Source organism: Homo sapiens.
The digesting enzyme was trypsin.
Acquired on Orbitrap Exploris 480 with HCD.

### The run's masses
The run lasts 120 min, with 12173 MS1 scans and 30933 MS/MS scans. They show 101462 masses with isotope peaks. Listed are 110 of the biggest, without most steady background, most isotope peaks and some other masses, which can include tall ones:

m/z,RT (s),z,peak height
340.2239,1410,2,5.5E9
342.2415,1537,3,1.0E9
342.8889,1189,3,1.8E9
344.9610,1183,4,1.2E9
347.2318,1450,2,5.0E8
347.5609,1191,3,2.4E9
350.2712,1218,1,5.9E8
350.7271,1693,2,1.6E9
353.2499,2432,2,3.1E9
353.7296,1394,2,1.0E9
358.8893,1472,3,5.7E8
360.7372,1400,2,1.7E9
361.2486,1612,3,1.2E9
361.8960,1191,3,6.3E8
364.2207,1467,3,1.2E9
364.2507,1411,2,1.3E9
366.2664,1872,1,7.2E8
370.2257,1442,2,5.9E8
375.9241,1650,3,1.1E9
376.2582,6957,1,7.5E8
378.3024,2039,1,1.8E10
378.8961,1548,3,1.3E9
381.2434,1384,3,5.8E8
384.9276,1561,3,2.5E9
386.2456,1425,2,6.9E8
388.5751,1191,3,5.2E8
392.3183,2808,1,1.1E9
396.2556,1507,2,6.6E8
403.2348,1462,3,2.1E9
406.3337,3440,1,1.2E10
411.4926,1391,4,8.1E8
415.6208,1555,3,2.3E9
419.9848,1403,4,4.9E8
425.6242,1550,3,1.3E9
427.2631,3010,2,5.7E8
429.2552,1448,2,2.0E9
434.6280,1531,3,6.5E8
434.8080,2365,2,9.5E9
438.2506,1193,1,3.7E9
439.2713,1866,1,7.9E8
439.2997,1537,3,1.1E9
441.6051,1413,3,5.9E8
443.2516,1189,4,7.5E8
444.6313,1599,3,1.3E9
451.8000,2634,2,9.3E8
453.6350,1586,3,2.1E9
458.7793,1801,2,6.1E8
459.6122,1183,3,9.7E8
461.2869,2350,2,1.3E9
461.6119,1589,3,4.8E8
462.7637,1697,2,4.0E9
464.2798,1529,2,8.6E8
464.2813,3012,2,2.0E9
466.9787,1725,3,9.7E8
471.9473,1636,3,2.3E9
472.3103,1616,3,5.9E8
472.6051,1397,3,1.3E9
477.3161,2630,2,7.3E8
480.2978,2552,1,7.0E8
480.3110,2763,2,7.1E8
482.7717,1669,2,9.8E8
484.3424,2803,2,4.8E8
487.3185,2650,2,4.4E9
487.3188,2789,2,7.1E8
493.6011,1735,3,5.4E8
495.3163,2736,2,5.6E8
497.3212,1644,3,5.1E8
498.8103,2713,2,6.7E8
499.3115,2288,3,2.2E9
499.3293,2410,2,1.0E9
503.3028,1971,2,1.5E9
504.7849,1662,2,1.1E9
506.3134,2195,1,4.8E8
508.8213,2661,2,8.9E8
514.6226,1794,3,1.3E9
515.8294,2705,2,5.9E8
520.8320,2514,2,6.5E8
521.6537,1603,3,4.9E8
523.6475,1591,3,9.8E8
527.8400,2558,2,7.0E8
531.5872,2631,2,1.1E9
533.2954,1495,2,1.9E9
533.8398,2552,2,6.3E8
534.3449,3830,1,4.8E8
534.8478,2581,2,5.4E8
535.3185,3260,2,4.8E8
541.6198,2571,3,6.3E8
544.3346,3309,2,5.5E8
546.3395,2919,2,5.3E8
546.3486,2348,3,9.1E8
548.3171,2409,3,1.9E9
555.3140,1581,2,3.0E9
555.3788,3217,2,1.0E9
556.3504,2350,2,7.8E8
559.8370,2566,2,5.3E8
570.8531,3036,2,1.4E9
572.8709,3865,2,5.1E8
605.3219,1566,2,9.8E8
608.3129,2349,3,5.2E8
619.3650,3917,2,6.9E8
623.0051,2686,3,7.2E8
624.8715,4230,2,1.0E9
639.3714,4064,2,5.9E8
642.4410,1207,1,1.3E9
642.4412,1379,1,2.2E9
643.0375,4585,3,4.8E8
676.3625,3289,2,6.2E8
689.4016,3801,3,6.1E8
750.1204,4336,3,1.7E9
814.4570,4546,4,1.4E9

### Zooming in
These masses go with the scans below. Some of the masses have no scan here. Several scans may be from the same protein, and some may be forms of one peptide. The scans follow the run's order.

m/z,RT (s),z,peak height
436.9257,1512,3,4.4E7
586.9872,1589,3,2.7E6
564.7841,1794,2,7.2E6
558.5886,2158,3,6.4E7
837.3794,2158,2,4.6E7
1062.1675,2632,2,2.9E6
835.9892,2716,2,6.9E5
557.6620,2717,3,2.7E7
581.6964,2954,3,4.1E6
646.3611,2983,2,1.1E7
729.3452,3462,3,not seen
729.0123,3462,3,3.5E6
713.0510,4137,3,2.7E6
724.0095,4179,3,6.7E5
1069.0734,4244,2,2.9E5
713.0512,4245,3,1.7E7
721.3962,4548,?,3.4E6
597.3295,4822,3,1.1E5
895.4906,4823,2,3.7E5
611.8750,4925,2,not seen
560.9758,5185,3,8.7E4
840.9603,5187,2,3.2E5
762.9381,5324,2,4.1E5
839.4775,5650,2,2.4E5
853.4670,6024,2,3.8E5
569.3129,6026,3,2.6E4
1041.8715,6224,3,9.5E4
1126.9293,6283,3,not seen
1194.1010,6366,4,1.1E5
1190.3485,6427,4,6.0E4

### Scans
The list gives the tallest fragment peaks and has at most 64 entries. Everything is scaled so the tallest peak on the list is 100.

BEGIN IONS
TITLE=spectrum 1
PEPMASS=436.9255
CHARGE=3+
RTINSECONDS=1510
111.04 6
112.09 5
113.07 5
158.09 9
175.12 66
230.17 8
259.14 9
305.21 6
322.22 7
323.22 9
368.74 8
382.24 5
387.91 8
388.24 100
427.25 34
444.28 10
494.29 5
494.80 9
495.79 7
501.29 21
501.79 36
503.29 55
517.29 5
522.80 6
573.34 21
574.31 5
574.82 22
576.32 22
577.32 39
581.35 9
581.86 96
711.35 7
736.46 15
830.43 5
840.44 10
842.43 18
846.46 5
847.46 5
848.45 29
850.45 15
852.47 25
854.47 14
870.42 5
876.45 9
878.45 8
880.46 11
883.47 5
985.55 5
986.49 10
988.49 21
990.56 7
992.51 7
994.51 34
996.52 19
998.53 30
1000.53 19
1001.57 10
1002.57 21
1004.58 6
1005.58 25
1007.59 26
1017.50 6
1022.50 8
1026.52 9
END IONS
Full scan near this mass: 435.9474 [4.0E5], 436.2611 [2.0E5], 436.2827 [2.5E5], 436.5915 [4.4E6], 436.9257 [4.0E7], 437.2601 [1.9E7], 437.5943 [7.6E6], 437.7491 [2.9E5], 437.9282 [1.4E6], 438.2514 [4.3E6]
Sequence: no reliable match

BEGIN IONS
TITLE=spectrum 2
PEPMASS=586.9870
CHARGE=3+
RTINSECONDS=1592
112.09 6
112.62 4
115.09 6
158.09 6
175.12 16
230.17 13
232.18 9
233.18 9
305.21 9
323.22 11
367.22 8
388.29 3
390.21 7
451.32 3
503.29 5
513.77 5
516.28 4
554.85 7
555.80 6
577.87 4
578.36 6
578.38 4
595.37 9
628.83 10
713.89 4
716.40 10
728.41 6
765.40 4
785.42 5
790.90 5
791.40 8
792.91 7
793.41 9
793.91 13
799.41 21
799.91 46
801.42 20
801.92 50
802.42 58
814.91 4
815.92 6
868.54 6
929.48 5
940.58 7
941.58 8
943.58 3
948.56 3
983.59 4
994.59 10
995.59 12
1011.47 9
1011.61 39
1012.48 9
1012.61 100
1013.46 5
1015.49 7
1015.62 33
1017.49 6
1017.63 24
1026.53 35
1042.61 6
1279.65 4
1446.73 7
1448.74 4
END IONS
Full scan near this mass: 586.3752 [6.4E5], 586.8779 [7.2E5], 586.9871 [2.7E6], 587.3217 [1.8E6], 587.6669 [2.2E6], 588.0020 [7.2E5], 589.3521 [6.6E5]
Sequence: (tmtpro)-SAGGRPGSGPQLGTGR
Assignment confidence: very strong
From: PDZ domain-containing protein GIPC1 (GIPC1, O14908)
Peak assignments: {"y1": 175.12, "y4": 390.21, "y5": 503.29, "y7": 728.41, "y8": 785.42, "y10": 929.48, "y11": 1026.53, "y11++": 513.77, "b5++": 367.22, "b9++": 516.28, "b11++": 628.83, "b13++": 713.89, "y1-NH3": 158.09, "y14-NH3": 1279.65, "b5-NH3": 716.40, "b10-H2O++": 555.80, "imm(R-NH3)": 112.09, "tag ion": 305.21}

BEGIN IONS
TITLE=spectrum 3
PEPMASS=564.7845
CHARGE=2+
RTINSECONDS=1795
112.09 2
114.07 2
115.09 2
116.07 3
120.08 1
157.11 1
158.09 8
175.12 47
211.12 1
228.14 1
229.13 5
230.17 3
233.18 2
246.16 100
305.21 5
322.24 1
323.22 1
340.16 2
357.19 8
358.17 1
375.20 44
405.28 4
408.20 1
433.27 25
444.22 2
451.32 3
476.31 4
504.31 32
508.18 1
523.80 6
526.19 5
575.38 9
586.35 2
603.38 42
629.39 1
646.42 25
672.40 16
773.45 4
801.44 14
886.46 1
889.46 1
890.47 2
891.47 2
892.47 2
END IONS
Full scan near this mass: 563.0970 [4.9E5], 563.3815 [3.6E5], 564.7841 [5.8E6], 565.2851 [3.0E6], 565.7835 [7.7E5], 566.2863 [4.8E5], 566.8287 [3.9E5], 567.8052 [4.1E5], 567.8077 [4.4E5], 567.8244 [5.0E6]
Sequence: (tmtpro)-QAVC(triox)EAR
Assignment confidence: strong
From: Filamin-binding LIM protein 1 (FBLIM1, Q8WUP2)
Peak assignments: {"y1": 175.12, "y2": 246.16, "y3": 375.20, "y4": 526.19, "b1": 433.27, "b2": 504.31, "b3": 603.38, "y1-H2O": 157.11, "y1-NH3": 158.09, "y2-H2O": 228.14, "y2-NH3": 229.13, "y3-H2O": 357.19, "y3-NH3": 358.17, "y4-H2O": 508.18, "b3-NH3": 586.35, "a1": 405.28, "a2": 476.31, "a3": 575.38, "imm(R-NH3)": 112.09, "tag ion": 305.21}

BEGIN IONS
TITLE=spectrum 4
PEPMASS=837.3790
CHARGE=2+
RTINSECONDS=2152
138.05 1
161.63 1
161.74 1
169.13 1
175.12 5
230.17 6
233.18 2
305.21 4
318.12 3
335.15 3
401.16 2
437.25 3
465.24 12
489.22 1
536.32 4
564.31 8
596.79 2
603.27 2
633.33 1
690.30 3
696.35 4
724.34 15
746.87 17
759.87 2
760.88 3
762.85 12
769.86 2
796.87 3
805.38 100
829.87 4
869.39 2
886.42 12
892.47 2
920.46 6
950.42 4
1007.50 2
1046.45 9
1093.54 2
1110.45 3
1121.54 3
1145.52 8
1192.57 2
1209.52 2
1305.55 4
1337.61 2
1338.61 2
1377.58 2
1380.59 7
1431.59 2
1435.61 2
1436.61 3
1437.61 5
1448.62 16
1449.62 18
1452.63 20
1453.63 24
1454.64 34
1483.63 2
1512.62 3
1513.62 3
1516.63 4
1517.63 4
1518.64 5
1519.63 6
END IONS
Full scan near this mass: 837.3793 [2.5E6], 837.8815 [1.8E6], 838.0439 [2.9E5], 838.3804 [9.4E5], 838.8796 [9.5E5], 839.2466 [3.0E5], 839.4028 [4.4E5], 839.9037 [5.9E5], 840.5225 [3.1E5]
Sequence: (tmtpro)-C(cam)VC(cam)PVSNAM(ox)C(cam)R
Assignment confidence: very strong
From: EGF-containing fibulin-like extracellular matrix protein 1 (EFEMP1, Q12805)
Peak assignments: {"y1": 175.12, "y2": 335.15, "y8": 950.42, "y9": 1110.45, "y10": 1209.52, "b1": 465.24, "b2": 564.31, "b3": 724.34, "b5": 920.46, "b6": 1007.50, "b7": 1121.54, "b8": 1192.57, "y2-NH3": 318.12, "y4-CH4SO": 489.22, "y5-CH4SO": 603.27, "y6-CH4SO": 690.30, "y8-CH4SO": 886.42, "y9-CH4SO": 1046.45, "y10-CH4SO": 1145.52, "a1": 437.25, "a2": 536.32, "a3": 696.35, "a5": 892.47, "a7": 1093.54, "parent-CH4SO++": 805.38, "tag ion": 305.21}

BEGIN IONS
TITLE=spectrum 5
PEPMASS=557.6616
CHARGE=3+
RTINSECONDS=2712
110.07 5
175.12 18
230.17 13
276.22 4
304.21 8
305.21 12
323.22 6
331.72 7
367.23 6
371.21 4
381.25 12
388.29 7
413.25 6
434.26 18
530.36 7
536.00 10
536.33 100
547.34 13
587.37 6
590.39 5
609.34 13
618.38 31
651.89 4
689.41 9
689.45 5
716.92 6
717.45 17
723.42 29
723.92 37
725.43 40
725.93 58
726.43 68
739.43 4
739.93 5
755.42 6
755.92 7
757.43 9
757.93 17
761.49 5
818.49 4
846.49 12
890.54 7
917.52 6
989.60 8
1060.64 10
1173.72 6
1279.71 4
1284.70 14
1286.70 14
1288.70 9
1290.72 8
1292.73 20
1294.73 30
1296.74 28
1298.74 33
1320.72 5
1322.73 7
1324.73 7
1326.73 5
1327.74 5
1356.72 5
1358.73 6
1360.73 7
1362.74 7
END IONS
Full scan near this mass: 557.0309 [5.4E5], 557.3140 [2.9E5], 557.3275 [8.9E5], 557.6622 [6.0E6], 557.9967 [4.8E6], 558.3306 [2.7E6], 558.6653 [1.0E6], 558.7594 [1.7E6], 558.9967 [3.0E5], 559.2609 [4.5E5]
Sequence: (tmtpro)-ELAVEAM(ox)K(tmtpro)R
Assignment confidence: very strong
From: Filamin-binding LIM protein 1 (FBLIM1, Q8WUP2)
Peak assignments: {"y1": 175.12, "y2++": 304.21, "y4++": 413.25, "b1": 434.26, "b2": 547.34, "b3": 618.38, "b4": 717.45, "b5": 846.49, "b6": 917.52, "y4-CH4SO": 761.49, "y4-CH4SO++": 381.25, "y5-CH4SO": 890.54, "y6-CH4SO": 989.60, "y7-CH4SO": 1060.64, "y8-CH4SO": 1173.72, "b8-H2O++": 739.93, "a4": 689.45, "a5": 818.49, "parent-CH4SO+++": 536.33, "tag ion": 305.21}

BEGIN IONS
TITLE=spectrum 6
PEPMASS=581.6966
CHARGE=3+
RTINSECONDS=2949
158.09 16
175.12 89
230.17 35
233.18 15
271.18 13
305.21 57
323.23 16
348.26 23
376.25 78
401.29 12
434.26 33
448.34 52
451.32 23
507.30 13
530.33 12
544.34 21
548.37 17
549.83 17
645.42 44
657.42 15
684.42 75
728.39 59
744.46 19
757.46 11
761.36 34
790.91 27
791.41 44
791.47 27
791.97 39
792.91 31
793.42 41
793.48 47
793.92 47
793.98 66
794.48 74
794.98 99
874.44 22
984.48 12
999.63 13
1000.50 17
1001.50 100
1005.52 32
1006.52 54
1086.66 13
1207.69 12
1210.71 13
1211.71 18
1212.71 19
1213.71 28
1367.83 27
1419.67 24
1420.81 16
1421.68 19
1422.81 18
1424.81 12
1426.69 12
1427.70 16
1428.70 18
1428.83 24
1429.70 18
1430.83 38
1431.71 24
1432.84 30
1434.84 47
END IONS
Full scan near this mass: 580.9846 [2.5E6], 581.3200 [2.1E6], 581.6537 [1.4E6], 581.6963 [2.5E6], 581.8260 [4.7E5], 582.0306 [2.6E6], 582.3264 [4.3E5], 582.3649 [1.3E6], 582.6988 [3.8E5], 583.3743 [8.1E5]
Sequence: (tmtpro)-APALSPTRPPK(tmtpro)
Assignment confidence: very strong
From: Isoform 3 of Sorbin and SH3 domain-containing protein 2 (SORBS2, O94875-3) (or a close relative)
Peak assignments: {"y1": 451.32, "y2": 548.37, "y3": 645.42, "y6": 999.63, "y7": 1086.66, "y10": 1367.83, "y10++": 684.42, "b1": 376.25, "b3": 544.34, "b4": 657.42, "b5": 744.46, "b8++": 549.83, "a1": 348.26, "tag ion": 305.21}

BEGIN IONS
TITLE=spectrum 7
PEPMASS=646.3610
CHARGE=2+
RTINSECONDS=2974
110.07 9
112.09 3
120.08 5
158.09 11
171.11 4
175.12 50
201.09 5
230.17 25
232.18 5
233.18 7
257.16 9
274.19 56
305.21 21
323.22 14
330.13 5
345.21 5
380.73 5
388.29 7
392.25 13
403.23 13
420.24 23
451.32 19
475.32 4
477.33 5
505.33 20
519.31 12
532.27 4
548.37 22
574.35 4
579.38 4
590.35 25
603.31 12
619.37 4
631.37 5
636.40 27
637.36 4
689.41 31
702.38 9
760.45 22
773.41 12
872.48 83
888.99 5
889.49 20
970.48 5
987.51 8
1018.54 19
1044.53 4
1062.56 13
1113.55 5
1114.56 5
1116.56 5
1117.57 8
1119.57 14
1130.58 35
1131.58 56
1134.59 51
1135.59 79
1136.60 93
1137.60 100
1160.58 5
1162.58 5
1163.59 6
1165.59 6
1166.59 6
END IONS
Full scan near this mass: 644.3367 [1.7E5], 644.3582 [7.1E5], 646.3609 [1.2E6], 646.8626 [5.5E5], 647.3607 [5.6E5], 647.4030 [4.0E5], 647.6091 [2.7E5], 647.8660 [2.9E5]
Sequence: (tmtpro)-DVAVAEEVR
Assignment confidence: very strong
From: Filamin-binding LIM protein 1 (FBLIM1, Q8WUP2)
Peak assignments: {"y1": 175.12, "y2": 274.19, "y3": 403.23, "y4": 532.27, "y5": 603.31, "y6": 702.38, "y7": 773.41, "y8": 872.48, "b1": 420.24, "b2": 519.31, "b3": 590.35, "b4": 689.41, "b5": 760.45, "b6": 889.49, "b7": 1018.54, "y1-NH3": 158.09, "y2-NH3": 257.16, "a1": 392.25, "parent-H2O++": 637.36, "AEE internal": 330.13, "imm(R-NH3)": 112.09, "tag ion": 305.21}

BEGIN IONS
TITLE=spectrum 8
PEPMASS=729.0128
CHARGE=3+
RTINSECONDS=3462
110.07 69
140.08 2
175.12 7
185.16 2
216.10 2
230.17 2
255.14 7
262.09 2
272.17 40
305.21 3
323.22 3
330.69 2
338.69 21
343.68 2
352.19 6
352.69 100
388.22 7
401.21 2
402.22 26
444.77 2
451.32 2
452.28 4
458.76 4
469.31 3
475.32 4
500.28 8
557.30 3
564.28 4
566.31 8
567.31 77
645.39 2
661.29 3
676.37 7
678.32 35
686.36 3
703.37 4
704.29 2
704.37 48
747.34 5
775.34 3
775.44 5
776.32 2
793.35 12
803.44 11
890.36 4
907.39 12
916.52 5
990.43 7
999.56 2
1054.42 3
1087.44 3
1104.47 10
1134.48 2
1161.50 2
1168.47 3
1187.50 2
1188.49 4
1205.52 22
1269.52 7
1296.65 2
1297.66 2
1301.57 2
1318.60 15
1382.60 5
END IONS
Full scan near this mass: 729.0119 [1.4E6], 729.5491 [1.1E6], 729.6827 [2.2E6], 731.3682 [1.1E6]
Sequence: (tmtpro)-FDHVITNM(ox)NN(deam)NYEPR
Assignment confidence: very strong
From: Complement C1q subcomponent subunit B (C1QB, P02746)
Peak assignments: {"y1": 175.12, "y2": 272.17, "y3": 401.21, "y4": 564.28, "y5": 678.32, "y6": 793.35, "y7": 907.39, "y8": 1054.42, "y9": 1168.47, "y10": 1269.52, "y11": 1382.60, "b1": 452.28, "b2": 567.31, "b3": 704.37, "b3++": 352.69, "b4": 803.44, "b4++": 402.22, "b5": 916.52, "b5++": 458.76, "b7++": 566.31, "y2-NH3": 255.14, "y5-NH3": 661.29, "y6-H2O": 775.34, "y6-NH3": 776.32, "y7-NH3": 890.36, "y8-CH4SO": 990.43, "y9-CH4SO": 1104.47, "y10-CH4SO": 1205.52, "y11-CH4SO": 1318.60, "b3-H2O": 686.36, "b3-H2O++": 343.68, "b6-H2O": 999.56, "b6-H2O++": 500.28, "b7-H2O++": 557.30, "a3": 676.37, "a4": 775.44, "TN internal": 216.10, "NM(ox) internal": 262.09, "imm(H)": 110.07, "tag ion": 305.21}

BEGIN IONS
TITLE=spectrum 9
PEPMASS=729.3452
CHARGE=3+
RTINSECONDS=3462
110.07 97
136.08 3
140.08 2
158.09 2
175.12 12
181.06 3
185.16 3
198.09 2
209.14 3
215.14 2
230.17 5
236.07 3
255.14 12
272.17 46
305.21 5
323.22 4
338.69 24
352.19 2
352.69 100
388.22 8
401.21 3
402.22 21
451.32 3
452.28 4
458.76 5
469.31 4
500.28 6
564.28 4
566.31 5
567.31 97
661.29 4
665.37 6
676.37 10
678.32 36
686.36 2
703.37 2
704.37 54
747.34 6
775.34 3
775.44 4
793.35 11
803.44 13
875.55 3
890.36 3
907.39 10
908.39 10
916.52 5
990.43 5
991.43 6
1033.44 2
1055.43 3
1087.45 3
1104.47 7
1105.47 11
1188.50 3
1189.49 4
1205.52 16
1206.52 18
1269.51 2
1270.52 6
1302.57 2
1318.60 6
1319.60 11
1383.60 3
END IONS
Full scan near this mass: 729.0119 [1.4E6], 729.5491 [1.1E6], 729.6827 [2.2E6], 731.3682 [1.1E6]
Sequence: (tmtpro)-FDHVITNM(ox)NN(deam)NYEPR via the M+1 peak
Assignment confidence: strong
From: Complement C1q subcomponent subunit B (C1QB, P02746)
Peak assignments: {"y1": 175.12, "y2": 272.17, "y3": 401.21, "y4": 564.28, "y5": 678.32, "y6": 793.35, "y7": 907.39, "y10": 1269.51, "b1": 452.28, "b2": 567.31, "b3": 704.37, "b3++": 352.69, "b4": 803.44, "b4++": 402.22, "b5": 916.52, "b5++": 458.76, "b7++": 566.31, "y1-NH3": 158.09, "y2-NH3": 255.14, "y5-NH3": 661.29, "y6-H2O": 775.34, "y7-NH3": 890.36, "y8-CH4SO": 990.43, "y9-CH4SO": 1104.47, "y10-CH4SO": 1205.52, "y11-CH4SO": 1318.60, "b3-H2O": 686.36, "b6-H2O++": 500.28, "a3": 676.37, "a4": 775.44, "IT internal": 215.14, "imm(H)": 110.07, "imm(Y)": 136.08, "tag ion": 305.21, "y7 M+1": 908.39, "y8-CH4SO M+1": 991.43, "y9-CH4SO M+1": 1105.47, "y10-CH4SO M+1": 1206.52, "y10 M+1": 1270.52, "y11-CH4SO M+1": 1319.60}

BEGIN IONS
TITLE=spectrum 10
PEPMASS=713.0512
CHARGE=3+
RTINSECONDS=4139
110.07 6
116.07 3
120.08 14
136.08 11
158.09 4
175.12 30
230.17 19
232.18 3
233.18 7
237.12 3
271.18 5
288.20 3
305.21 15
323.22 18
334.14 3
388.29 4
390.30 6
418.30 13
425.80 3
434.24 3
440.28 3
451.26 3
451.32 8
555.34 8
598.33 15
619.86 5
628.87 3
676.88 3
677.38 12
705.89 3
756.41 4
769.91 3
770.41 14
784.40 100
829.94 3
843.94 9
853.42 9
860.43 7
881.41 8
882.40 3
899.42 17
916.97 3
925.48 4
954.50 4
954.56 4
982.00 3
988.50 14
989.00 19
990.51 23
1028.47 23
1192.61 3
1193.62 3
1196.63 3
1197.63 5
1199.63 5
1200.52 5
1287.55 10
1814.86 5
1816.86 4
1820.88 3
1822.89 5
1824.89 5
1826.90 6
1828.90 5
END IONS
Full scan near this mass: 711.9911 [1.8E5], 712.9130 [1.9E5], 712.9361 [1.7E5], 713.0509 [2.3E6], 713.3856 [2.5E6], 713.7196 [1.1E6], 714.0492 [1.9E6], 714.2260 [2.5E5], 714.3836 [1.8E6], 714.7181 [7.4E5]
Sequence: (tmtpro)-IK(tmtpro)SGN(deam)EN(deam)GEFYLR
Assignment confidence: very strong
From: EGF-containing fibulin-like extracellular matrix protein 1 (EFEMP1, Q12805)
Peak assignments: {"y1": 175.12, "y2": 288.20, "y3": 451.26, "y4": 598.33, "y6": 784.40, "y7": 899.42, "y8": 1028.47, "y10": 1200.52, "y11": 1287.55, "y12++": 860.43, "b1": 418.30, "b2++": 425.80, "b5++": 555.34, "b6++": 619.86, "b7++": 677.38, "b8++": 705.89, "b9++": 770.41, "b10++": 843.94, "b11++": 925.48, "y1-NH3": 158.09, "y2-NH3": 271.18, "y3-NH3": 434.24, "y7-H2O": 881.41, "y7-NH3": 882.40, "b11-NH3++": 916.97, "a1": 390.30, "GEF internal": 334.14, "imm(F)": 120.08, "imm(Y)": 136.08, "tag ion": 305.21}

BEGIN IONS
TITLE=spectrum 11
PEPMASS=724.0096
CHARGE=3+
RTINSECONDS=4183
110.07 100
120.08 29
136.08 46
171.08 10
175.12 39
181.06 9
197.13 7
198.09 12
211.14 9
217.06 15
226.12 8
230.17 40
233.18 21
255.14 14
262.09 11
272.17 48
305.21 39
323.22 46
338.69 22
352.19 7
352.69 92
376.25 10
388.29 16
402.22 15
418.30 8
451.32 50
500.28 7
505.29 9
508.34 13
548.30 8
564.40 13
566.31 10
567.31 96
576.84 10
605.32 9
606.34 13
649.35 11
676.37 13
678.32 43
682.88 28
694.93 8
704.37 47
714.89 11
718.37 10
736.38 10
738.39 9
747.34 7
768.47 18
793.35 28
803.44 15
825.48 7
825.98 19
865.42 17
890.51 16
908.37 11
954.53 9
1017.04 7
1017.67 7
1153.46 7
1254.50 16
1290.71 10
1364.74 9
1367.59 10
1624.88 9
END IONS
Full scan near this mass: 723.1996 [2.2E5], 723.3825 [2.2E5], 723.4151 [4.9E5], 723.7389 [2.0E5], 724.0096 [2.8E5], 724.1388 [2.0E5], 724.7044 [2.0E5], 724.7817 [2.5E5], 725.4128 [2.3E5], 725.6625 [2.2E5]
Compared with scan 8, the neutral mass is about 15.01 Da lighter. Recurring here: that scan's b3++, b4, b4++, b7++, y1, y2, y5 and y6. Shifted by that mass: that scan's y9 to 1153.46, y10 to 1254.50, y11 to 1367.59.
Sequence: (tmtpro)-FDHVITNMN(deam)N(deam)NYEPR
Assignment confidence: very strong
From: Complement C1q subcomponent subunit B (C1QB, P02746)
Peak assignments: {"y1": 175.12, "y2": 272.17, "y5": 678.32, "y6": 793.35, "y7": 908.37, "y9": 1153.46, "y10": 1254.50, "y11": 1367.59, "b2": 567.31, "b3": 704.37, "b3++": 352.69, "b4": 803.44, "b4++": 402.22, "b7++": 566.31, "y2-NH3": 255.14, "b6-H2O++": 500.28, "a3": 676.37, "imm(H)": 110.07, "imm(F)": 120.08, "imm(Y)": 136.08, "tag ion": 305.21}

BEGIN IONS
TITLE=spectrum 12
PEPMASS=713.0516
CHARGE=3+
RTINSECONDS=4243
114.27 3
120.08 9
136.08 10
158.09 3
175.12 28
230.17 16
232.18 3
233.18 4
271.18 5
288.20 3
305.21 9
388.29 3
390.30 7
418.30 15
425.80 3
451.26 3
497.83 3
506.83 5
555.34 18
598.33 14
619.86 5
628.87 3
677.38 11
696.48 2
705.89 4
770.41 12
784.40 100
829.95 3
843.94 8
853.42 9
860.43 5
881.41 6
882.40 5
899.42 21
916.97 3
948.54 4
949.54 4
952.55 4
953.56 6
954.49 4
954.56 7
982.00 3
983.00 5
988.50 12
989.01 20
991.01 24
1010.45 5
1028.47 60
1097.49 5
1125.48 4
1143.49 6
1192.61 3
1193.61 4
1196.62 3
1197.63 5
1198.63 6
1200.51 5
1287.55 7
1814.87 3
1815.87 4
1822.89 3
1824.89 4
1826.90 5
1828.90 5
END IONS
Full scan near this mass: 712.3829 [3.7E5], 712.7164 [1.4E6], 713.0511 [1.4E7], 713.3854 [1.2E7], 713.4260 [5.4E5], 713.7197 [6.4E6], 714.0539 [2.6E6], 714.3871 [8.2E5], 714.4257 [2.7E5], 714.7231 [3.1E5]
Same precursor as scan 10, but 2 min later. Shared peaks include scan 10's y3, y4, y6, y7, y8, y10, y11 and y12++.
Sequence: (tmtpro)-IK(tmtpro)SGN(deam)EN(deam)GEFYLR
Assignment confidence: very strong
From: EGF-containing fibulin-like extracellular matrix protein 1 (EFEMP1, Q12805)
Peak assignments: {"y1": 175.12, "y2": 288.20, "y3": 451.26, "y4": 598.33, "y6": 784.40, "y7": 899.42, "y8": 1028.47, "y9": 1143.49, "y10": 1200.51, "y11": 1287.55, "y12++": 860.43, "b1": 418.30, "b2++": 425.80, "b4++": 497.83, "b5++": 555.34, "b6++": 619.86, "b7++": 677.38, "b8++": 705.89, "b9++": 770.41, "b10++": 843.94, "y1-NH3": 158.09, "y2-NH3": 271.18, "y7-H2O": 881.41, "y7-NH3": 882.40, "y8-H2O": 1010.45, "y9-H2O": 1125.48, "a1": 390.30, "imm(F)": 120.08, "imm(Y)": 136.08, "tag ion": 305.21}

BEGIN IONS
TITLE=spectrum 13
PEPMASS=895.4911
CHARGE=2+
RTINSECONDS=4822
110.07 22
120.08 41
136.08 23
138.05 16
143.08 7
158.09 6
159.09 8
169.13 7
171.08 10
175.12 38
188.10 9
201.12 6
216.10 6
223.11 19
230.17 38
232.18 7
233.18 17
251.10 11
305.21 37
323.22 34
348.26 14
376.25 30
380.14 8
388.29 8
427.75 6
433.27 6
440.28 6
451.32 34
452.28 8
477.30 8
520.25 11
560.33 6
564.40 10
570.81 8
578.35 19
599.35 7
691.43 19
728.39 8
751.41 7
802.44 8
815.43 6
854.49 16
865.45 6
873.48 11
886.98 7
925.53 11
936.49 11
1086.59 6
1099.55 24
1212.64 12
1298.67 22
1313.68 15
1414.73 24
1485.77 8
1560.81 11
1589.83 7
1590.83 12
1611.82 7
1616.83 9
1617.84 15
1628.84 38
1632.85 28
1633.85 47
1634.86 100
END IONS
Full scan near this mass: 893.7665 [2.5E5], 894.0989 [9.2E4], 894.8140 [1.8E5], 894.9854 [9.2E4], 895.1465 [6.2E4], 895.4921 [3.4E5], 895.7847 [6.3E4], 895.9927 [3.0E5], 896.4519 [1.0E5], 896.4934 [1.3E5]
Sequence: (tmtpro)-ATTIYANTINTFR
Assignment confidence: very strong
From: EGF-containing fibulin-like extracellular matrix protein 1 (EFEMP1, Q12805)
Peak assignments: {"y1": 175.12, "y6": 751.41, "y7": 865.45, "y8": 936.49, "y9": 1099.55, "y10": 1212.64, "y11": 1313.68, "y12": 1414.73, "b1": 376.25, "b2": 477.30, "b3": 578.35, "b4": 691.43, "b5": 854.49, "b6": 925.53, "y1-NH3": 158.09, "y4-NH3": 520.25, "b3-H2O": 560.33, "a1": 348.26, "parent-NH3++": 886.98, "imm(F)": 120.08, "imm(Y)": 136.08, "tag ion": 305.21}

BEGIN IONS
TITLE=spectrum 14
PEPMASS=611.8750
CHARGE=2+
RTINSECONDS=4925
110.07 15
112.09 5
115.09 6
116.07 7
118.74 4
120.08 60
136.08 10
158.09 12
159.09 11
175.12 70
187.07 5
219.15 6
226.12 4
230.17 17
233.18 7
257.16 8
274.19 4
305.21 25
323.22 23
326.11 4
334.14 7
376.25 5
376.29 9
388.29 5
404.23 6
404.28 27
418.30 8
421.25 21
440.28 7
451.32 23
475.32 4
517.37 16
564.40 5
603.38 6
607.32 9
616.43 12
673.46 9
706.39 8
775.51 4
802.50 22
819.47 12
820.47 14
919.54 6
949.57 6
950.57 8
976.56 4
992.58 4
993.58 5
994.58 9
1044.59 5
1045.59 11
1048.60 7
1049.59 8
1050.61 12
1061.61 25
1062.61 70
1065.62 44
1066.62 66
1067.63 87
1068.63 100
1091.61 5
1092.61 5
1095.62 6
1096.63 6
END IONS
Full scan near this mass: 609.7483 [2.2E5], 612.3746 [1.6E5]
Sequence: (tmtpro)-VLVGEFVR
Assignment confidence: very strong
From: Protein mono-ADP-ribosyltransferase PARP12 (PARP12, Q9H0J9)
Peak assignments: {"y1": 175.12, "y2": 274.19, "y3": 421.25, "y5": 607.32, "y6": 706.39, "y7": 819.47, "b1": 404.28, "b2": 517.37, "b3": 616.43, "b4": 673.46, "b5": 802.50, "b6": 949.57, "y1-NH3": 158.09, "y2-NH3": 257.16, "y3-NH3": 404.23, "a1": 376.29, "GEF internal": 334.14, "imm(R-NH3)": 112.09, "imm(F)": 120.08, "tag ion": 305.21}

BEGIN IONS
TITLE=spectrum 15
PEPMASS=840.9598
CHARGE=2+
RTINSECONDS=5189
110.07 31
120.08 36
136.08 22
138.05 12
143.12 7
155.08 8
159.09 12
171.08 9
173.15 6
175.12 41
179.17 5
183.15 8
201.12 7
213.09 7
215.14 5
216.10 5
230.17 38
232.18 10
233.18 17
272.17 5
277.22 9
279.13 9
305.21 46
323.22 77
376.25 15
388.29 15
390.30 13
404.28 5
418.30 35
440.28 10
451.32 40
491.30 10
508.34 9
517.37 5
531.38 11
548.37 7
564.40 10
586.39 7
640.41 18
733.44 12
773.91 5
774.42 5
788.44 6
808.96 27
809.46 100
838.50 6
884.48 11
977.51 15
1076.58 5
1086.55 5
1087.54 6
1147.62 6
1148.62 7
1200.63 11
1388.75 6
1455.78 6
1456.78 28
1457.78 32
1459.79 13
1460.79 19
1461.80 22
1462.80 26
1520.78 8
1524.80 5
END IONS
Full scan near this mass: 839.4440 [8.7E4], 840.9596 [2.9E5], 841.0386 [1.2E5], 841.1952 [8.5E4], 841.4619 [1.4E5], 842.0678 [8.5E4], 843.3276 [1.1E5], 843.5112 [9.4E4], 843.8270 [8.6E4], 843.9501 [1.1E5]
Sequence: (tmtpro)-LLSDEDVALM(ox)VR
Assignment confidence: strong
From: Neutrophil cytosol factor 4 (NCF4, Q15080)
Peak assignments: {"y1": 175.12, "b1": 418.30, "b2": 531.38, "b4": 733.44, "b6": 977.51, "b7": 1076.58, "b8": 1147.62, "y6-CH4SO": 640.41, "y8-CH4SO": 884.48, "y10-CH4SO": 1086.55, "a1": 390.30, "parent-CH4SO++": 808.96, "tag ion": 305.21, "b8 M+1": 1148.62}

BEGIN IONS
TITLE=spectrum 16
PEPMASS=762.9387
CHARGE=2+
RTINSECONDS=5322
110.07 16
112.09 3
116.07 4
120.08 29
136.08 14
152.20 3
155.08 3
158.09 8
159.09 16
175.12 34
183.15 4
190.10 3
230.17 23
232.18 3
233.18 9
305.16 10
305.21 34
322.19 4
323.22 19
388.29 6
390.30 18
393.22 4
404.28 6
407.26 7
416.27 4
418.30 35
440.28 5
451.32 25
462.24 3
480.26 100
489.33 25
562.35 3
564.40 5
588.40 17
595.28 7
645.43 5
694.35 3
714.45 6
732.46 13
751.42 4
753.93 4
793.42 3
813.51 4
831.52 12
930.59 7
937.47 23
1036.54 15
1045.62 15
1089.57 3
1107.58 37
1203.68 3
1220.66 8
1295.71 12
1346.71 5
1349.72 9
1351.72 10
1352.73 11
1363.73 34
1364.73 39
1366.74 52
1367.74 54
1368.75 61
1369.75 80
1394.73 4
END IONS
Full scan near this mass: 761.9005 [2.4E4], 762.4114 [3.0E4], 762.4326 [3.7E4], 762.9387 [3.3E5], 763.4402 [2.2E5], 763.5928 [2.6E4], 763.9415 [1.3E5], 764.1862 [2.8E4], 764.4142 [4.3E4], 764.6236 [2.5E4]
Sequence: (tmtpro)-LAVGSVVDSAFR
Assignment confidence: very strong
From: Podocan (PODN, Q7Z5L7)
Peak assignments: {"y1": 175.12, "y2": 322.19, "y3": 393.22, "y4": 480.26, "y5": 595.28, "y6": 694.35, "y7": 793.42, "y9": 937.47, "y10": 1036.54, "y11": 1107.58, "b1": 418.30, "b2": 489.33, "b3": 588.40, "b4": 645.43, "b5": 732.46, "b6": 831.52, "b7": 930.59, "b8": 1045.62, "b10": 1203.68, "y1-NH3": 158.09, "y2-NH3": 305.16, "y4-H2O": 462.24, "y11-H2O": 1089.57, "b5-H2O": 714.45, "b6-H2O": 813.51, "a1": 390.30, "parent-H2O++": 753.93, "imm(R-NH3)": 112.09, "imm(F)": 120.08, "tag ion": 305.21}

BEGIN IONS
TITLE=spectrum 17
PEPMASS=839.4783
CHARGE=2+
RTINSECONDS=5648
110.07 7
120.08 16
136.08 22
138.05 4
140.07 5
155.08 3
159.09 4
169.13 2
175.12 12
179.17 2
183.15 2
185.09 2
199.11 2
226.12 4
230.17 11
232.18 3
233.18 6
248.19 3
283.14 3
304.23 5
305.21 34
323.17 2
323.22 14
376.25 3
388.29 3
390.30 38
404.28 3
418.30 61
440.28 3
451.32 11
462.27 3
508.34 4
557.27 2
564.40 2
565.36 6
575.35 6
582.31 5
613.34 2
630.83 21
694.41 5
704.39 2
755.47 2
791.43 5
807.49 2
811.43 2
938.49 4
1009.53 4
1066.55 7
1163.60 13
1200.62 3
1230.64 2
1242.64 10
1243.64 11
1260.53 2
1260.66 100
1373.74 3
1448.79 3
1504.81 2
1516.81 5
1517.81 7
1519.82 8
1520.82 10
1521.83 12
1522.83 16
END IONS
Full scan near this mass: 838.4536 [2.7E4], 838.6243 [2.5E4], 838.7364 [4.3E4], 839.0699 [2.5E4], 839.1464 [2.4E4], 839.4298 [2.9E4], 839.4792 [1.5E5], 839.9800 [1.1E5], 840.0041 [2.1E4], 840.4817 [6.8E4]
Sequence: (tmtpro)-IPPGAFSELSSLR
Assignment confidence: very strong
From: Podocan (PODN, Q7Z5L7)
Peak assignments: {"y1": 175.12, "y4": 462.27, "y5": 575.35, "y6": 704.39, "y7": 791.43, "y8": 938.49, "y9": 1009.53, "y10": 1066.55, "y11": 1163.60, "y11++": 582.31, "y12": 1260.66, "y12++": 630.83, "b1": 418.30, "y12-H2O": 1242.64, "y12-NH3": 1243.64, "a1": 390.30, "PG internal": 155.08, "PGA internal": 226.12, "PPGA internal": 323.17, "PPGAFS internal": 557.27, "imm(F)": 120.08, "tag ion": 305.21}

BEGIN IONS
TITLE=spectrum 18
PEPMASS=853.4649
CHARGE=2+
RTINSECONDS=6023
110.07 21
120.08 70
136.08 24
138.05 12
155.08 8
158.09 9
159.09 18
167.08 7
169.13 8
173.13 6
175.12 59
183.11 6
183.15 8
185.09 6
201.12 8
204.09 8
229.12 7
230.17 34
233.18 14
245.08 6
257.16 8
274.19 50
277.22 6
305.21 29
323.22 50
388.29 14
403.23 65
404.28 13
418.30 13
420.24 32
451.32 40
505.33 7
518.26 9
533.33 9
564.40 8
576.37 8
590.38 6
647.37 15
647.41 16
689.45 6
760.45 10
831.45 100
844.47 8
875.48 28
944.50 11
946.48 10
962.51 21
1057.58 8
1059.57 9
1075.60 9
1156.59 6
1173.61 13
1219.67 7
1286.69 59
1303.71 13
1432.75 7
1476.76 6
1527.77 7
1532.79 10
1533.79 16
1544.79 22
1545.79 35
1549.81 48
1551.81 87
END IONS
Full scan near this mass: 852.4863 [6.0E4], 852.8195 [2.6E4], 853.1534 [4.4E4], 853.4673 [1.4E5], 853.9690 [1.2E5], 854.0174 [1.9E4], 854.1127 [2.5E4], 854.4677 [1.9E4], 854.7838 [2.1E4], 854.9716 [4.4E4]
Sequence: (tmtpro)-NLDLDSIIDEVR
Assignment confidence: strong
From: Keratin, type II cytoskeletal 71 (KRT71, Q3SY84) (or a close relative), a common contaminant
Peak assignments: {"y1": 175.12, "y2": 274.19, "y3": 403.23, "y4": 518.26, "y7": 831.45, "y8": 946.48, "y9": 1059.57, "b3": 647.37, "b4": 760.45, "b5": 875.48, "b6": 962.51, "b7": 1075.60, "b9": 1303.71, "b10": 1432.75, "y1-NH3": 158.09, "y2-NH3": 257.16, "y10-H2O": 1156.59, "b6-H2O": 944.50, "b7-H2O": 1057.58, "parent-H2O++": 844.47, "tag ion": 305.21}

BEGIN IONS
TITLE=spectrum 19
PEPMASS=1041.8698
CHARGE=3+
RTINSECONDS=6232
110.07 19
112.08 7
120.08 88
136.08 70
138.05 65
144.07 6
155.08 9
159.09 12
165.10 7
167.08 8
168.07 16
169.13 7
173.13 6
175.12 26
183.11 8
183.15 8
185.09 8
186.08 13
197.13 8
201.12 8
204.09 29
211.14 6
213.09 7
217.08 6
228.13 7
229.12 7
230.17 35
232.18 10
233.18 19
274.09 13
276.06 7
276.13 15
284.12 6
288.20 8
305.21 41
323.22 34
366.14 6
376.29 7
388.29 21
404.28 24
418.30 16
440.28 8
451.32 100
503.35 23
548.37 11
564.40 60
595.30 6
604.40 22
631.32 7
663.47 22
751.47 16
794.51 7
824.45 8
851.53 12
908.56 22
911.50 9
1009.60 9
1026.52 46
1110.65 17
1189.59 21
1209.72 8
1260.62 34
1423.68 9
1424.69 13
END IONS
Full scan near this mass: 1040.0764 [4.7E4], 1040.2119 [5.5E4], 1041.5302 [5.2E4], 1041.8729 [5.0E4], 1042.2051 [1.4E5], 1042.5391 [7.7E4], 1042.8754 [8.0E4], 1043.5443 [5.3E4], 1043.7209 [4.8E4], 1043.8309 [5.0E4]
Sequence: (tmtpro)-VVTFC(cam)DYAYN(deam)TFQVTTGGMVLK(tmtpro)
Assignment confidence: moderate
Other candidates: (tmtpro)-VVTFC(cam)DYAYNTFQ(deam)VTTGGMVLK(tmtpro), very weak
From: Complement C1q subcomponent subunit B (C1QB, P02746)
Peak assignments (top candidate): {"y1": 451.32, "y2": 564.40, "y3": 663.47, "y4": 794.51, "y5": 851.53, "y6": 908.56, "y7": 1009.60, "y8": 1110.65, "y9": 1209.72, "b1": 404.28, "b2": 503.35, "b3": 604.40, "b4": 751.47, "b5": 911.50, "b6": 1026.52, "b7": 1189.59, "b8": 1260.62, "b9": 1423.68, "a1": 376.29, "VT-CO internal": 173.13, "VT-H2O internal": 183.11, "VT internal": 201.12, "N(deam)T internal": 217.08, "QV internal": 228.13, "C(cam)D internal": 276.06, "FQ internal": 276.13, "imm(F)": 120.08, "imm(Y)": 136.08, "tag ion": 305.21, "b9 M+1": 1424.69}

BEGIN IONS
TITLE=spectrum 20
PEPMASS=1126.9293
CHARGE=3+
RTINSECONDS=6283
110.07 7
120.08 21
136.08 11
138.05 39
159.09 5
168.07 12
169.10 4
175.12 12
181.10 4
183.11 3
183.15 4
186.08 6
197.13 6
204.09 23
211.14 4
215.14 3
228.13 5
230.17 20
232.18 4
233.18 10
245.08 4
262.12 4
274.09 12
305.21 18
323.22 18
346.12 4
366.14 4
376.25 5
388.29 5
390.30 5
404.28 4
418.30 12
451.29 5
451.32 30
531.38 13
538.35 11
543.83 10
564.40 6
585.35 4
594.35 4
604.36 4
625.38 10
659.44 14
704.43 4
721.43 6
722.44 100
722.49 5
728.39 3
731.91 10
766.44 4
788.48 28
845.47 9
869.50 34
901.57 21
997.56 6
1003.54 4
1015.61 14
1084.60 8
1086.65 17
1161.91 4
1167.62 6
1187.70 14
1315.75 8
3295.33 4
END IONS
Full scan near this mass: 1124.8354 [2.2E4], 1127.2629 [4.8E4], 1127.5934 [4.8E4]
Sequence: (tmtpro)-LLQELNATQFNITDEIM(ox)SQFPSSK(tmtpro)
Assignment confidence: very strong
From: Transforming growth factor beta-1-induced transcript 1 protein (TGFB1I1, O43294)
Peak assignments: {"y1": 451.32, "y2": 538.35, "y3": 625.38, "y4": 722.44, "y5": 869.50, "y6": 997.56, "y7": 1084.60, "b1": 418.30, "b2": 531.38, "b3": 659.44, "b4": 788.48, "b5": 901.57, "b6": 1015.61, "b7": 1086.65, "b8": 1187.70, "b9": 1315.75, "y4-H2O": 704.43, "a1": 390.30, "IT-H2O internal": 197.13, "IT internal": 215.14, "LN internal": 228.13, "DE internal": 245.08, "FN internal": 262.12, "TDE internal": 346.12, "imm(F)": 120.08, "tag ion": 305.21}

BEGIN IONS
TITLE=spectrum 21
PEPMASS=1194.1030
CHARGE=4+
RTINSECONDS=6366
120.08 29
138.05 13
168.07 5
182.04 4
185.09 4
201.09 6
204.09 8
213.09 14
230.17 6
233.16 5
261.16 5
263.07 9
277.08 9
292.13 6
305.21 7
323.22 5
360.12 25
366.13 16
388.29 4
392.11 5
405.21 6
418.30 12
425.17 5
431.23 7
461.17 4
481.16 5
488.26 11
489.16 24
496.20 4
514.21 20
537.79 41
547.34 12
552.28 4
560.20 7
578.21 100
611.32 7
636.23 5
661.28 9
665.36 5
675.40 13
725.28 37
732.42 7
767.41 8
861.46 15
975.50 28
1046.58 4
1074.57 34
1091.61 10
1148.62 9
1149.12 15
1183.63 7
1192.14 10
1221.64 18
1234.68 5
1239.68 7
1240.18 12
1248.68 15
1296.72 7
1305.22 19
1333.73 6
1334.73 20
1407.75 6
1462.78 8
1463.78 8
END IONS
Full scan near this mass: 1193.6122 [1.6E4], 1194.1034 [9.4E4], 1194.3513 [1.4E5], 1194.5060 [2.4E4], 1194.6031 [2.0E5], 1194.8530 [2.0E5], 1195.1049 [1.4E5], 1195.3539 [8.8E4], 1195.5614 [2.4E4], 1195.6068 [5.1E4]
Sequence: (tmtpro)-LEQGENVFLQATDK(tmtpro)NSLLGM(ox)EGANSIFSGFLLFPDM(ox)EA
Assignment confidence: very strong
From: Complement C1q subcomponent subunit B (C1QB, P02746)
Peak assignments: {"y3": 366.13, "y4": 481.16, "y5": 578.21, "y6": 725.28, "b1": 418.30, "b2": 547.34, "b3": 675.40, "b4": 732.42, "b5": 861.46, "b6": 975.50, "b7": 1074.57, "b8": 1221.64, "b9": 1334.73, "b10": 1462.78, "b14++": 1091.61, "b15++": 1148.62, "b16++": 1192.14, "b17++": 1248.68, "b18++": 1305.22, "b19++": 1333.73, "y2-H2O": 201.09, "y5-CH4SO": 514.21, "y5-H2O": 560.20, "y6-CH4SO": 661.28, "b16-NH3++": 1183.63, "b17-H2O++": 1239.68, "b17-NH3++": 1240.18, "b18-NH3++": 1296.72, "a7": 1046.58, "PD-CO internal": 185.09, "PD internal": 213.09, "FL-CO internal": 233.16, "FL internal": 261.16, "DM(ox) internal": 263.07, "M(ox)E internal": 277.08, "FSG internal": 292.13, "PDM(ox) internal": 360.12, "DM(ox)E internal": 392.11, "IFSG internal": 405.21, "LLGM(ox) internal": 431.23, "PDM(ox)E internal": 489.16, "imm(F)": 120.08, "tag ion": 305.21, "b15++ M+1": 1149.12, "b10 M+1": 1463.78}

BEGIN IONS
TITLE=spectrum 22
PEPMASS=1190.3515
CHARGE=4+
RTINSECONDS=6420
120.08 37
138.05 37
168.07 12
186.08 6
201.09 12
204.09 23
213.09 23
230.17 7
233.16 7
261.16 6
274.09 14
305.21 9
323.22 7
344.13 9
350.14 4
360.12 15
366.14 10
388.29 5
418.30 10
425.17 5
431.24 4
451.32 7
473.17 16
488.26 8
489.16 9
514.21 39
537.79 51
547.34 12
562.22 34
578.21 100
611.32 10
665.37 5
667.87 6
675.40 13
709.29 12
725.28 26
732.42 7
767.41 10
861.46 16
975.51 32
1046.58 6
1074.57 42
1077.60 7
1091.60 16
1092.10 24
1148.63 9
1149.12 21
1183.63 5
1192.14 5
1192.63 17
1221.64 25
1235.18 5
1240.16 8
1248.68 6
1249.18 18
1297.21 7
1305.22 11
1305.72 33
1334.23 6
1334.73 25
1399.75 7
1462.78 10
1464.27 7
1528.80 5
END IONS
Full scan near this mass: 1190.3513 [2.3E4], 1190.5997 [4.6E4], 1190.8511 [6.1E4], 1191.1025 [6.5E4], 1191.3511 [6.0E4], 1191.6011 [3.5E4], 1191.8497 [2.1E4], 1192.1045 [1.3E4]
Sequence: (tmtpro)-LEQGENVFLQATDK(tmtpro)N(deam)SLLGMEGANSIFSGFLLFP(ox)DMEA
Assignment confidence: weak
Other candidates: (tmtpro)-LEQGENVFLQATDK(tmtpro)N(deam)SLLGMEGANSIFSGFLLFPDM(ox)EA, weak
From: Complement C1q subcomponent subunit B (C1QB, P02746)
Peak assignments (top candidate): {"y3": 350.14, "y5": 578.21, "y6": 725.28, "b1": 418.30, "b2": 547.34, "b3": 675.40, "b4": 732.42, "b5": 861.46, "b6": 975.51, "b7": 1074.57, "b8": 1221.64, "b9": 1334.73, "b10": 1462.78, "b14++": 1091.60, "b15++": 1149.12, "b16++": 1192.63, "b17++": 1249.18, "b18++": 1305.72, "b19++": 1334.23, "b20++": 1399.75, "b21++": 1464.27, "y2-H2O": 201.09, "b16-H2O++": 1183.63, "b17-H2O++": 1240.16, "b18-NH3++": 1297.21, "a7": 1046.58, "FL-CO internal": 233.16, "FL internal": 261.16, "P(ox)DM internal": 360.12, "P(ox)DME internal": 489.16, "imm(F)": 120.08, "tag ion": 305.21, "b14++ M+1": 1092.10}

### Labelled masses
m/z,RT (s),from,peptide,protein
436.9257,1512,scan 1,no label,-
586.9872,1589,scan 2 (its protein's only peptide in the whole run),(tmtpro)-SAGGRPGSGPQLGTGR,GIPC1 (rests on one peptide)
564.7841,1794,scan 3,(tmtpro)-QAVC(triox)EAR,FBLIM1
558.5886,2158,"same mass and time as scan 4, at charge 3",(tmtpro)-C(cam)VC(cam)PVSNAM(ox)C(cam)R,EFEMP1
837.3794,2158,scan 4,(tmtpro)-C(cam)VC(cam)PVSNAM(ox)C(cam)R,EFEMP1
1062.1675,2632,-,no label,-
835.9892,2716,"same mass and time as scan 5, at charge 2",(tmtpro)-ELAVEAM(ox)K(tmtpro)R,FBLIM1
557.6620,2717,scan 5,(tmtpro)-ELAVEAM(ox)K(tmtpro)R,FBLIM1
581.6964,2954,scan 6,(tmtpro)-APALSPTRPPK(tmtpro),SORBS2 (or a close relative)
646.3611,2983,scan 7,(tmtpro)-DVAVAEEVR,FBLIM1
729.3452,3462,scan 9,(tmtpro)-FDHVITNM(ox)NN(deam)NYEPR via the M+1 peak,C1QB
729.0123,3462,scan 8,(tmtpro)-FDHVITNM(ox)NN(deam)NYEPR,C1QB
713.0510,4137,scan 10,(tmtpro)-IK(tmtpro)SGN(deam)EN(deam)GEFYLR,EFEMP1
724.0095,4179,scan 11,(tmtpro)-FDHVITNMN(deam)N(deam)NYEPR,C1QB
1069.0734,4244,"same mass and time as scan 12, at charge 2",(tmtpro)-IK(tmtpro)SGN(deam)EN(deam)GEFYLR,EFEMP1
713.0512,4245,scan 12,(tmtpro)-IK(tmtpro)SGN(deam)EN(deam)GEFYLR,EFEMP1
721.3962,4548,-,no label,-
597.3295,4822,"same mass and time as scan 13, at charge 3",(tmtpro)-ATTIYANTINTFR,EFEMP1
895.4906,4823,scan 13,(tmtpro)-ATTIYANTINTFR,EFEMP1
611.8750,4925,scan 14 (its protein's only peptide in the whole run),(tmtpro)-VLVGEFVR,PARP12 (rests on one peptide)
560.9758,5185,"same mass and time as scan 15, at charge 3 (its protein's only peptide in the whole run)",(tmtpro)-LLSDEDVALM(ox)VR,NCF4 (rests on one peptide)
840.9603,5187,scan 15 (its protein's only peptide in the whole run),(tmtpro)-LLSDEDVALM(ox)VR,NCF4 (rests on one peptide)
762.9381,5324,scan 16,(tmtpro)-LAVGSVVDSAFR,PODN
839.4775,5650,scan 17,(tmtpro)-IPPGAFSELSSLR,PODN
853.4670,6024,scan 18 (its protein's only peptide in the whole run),(tmtpro)-NLDLDSIIDEVR,"KRT71 (or a close relative), a contaminant (rests on one peptide)"
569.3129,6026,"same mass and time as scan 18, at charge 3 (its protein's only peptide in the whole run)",(tmtpro)-NLDLDSIIDEVR,"KRT71 (or a close relative), a contaminant (rests on one peptide)"
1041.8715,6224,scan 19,(tmtpro)-VVTFC(cam)DYAYN(deam)TFQVTTGGMVLK(tmtpro) (uncertain),C1QB
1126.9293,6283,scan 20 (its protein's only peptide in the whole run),(tmtpro)-LLQELNATQFNITDEIM(ox)SQFPSSK(tmtpro),TGFB1I1 (rests on one peptide)
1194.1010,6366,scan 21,(tmtpro)-LEQGENVFLQATDK(tmtpro)NSLLGM(ox)EGANSIFSGFLLFPDM(ox)EA,C1QB
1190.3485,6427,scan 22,(tmtpro)-LEQGENVFLQATDK(tmtpro)N(deam)SLLGMEGANSIFSGFLLFP(ox)DMEA (site uncertain),C1QB

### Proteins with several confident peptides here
- Scans 3, 5 and 7: 3 peptides of Filamin-binding LIM protein 1 (FBLIM1, Q8WUP2). These scans cover residues 23-38 and 194-202 of its 373 residues.
- Scans 4, 10, 12 and 13: 3 peptides of EGF-containing fibulin-like extracellular matrix protein 1 (EFEMP1, Q12805). These scans cover residues 377-387 and 415-440 of its 493 residues.
- Scans 8, 9, 11, 19, 21 and 22: 3 peptides of Complement C1q subcomponent subunit B (C1QB, P02746). These scans cover residues 142-156 and 194-253 of its 253 residues.
- Scans 16 and 17: 2 peptides of Podocan (PODN, Q7Z5L7). These scans cover residues 253-265 and 558-569 of its 613 residues.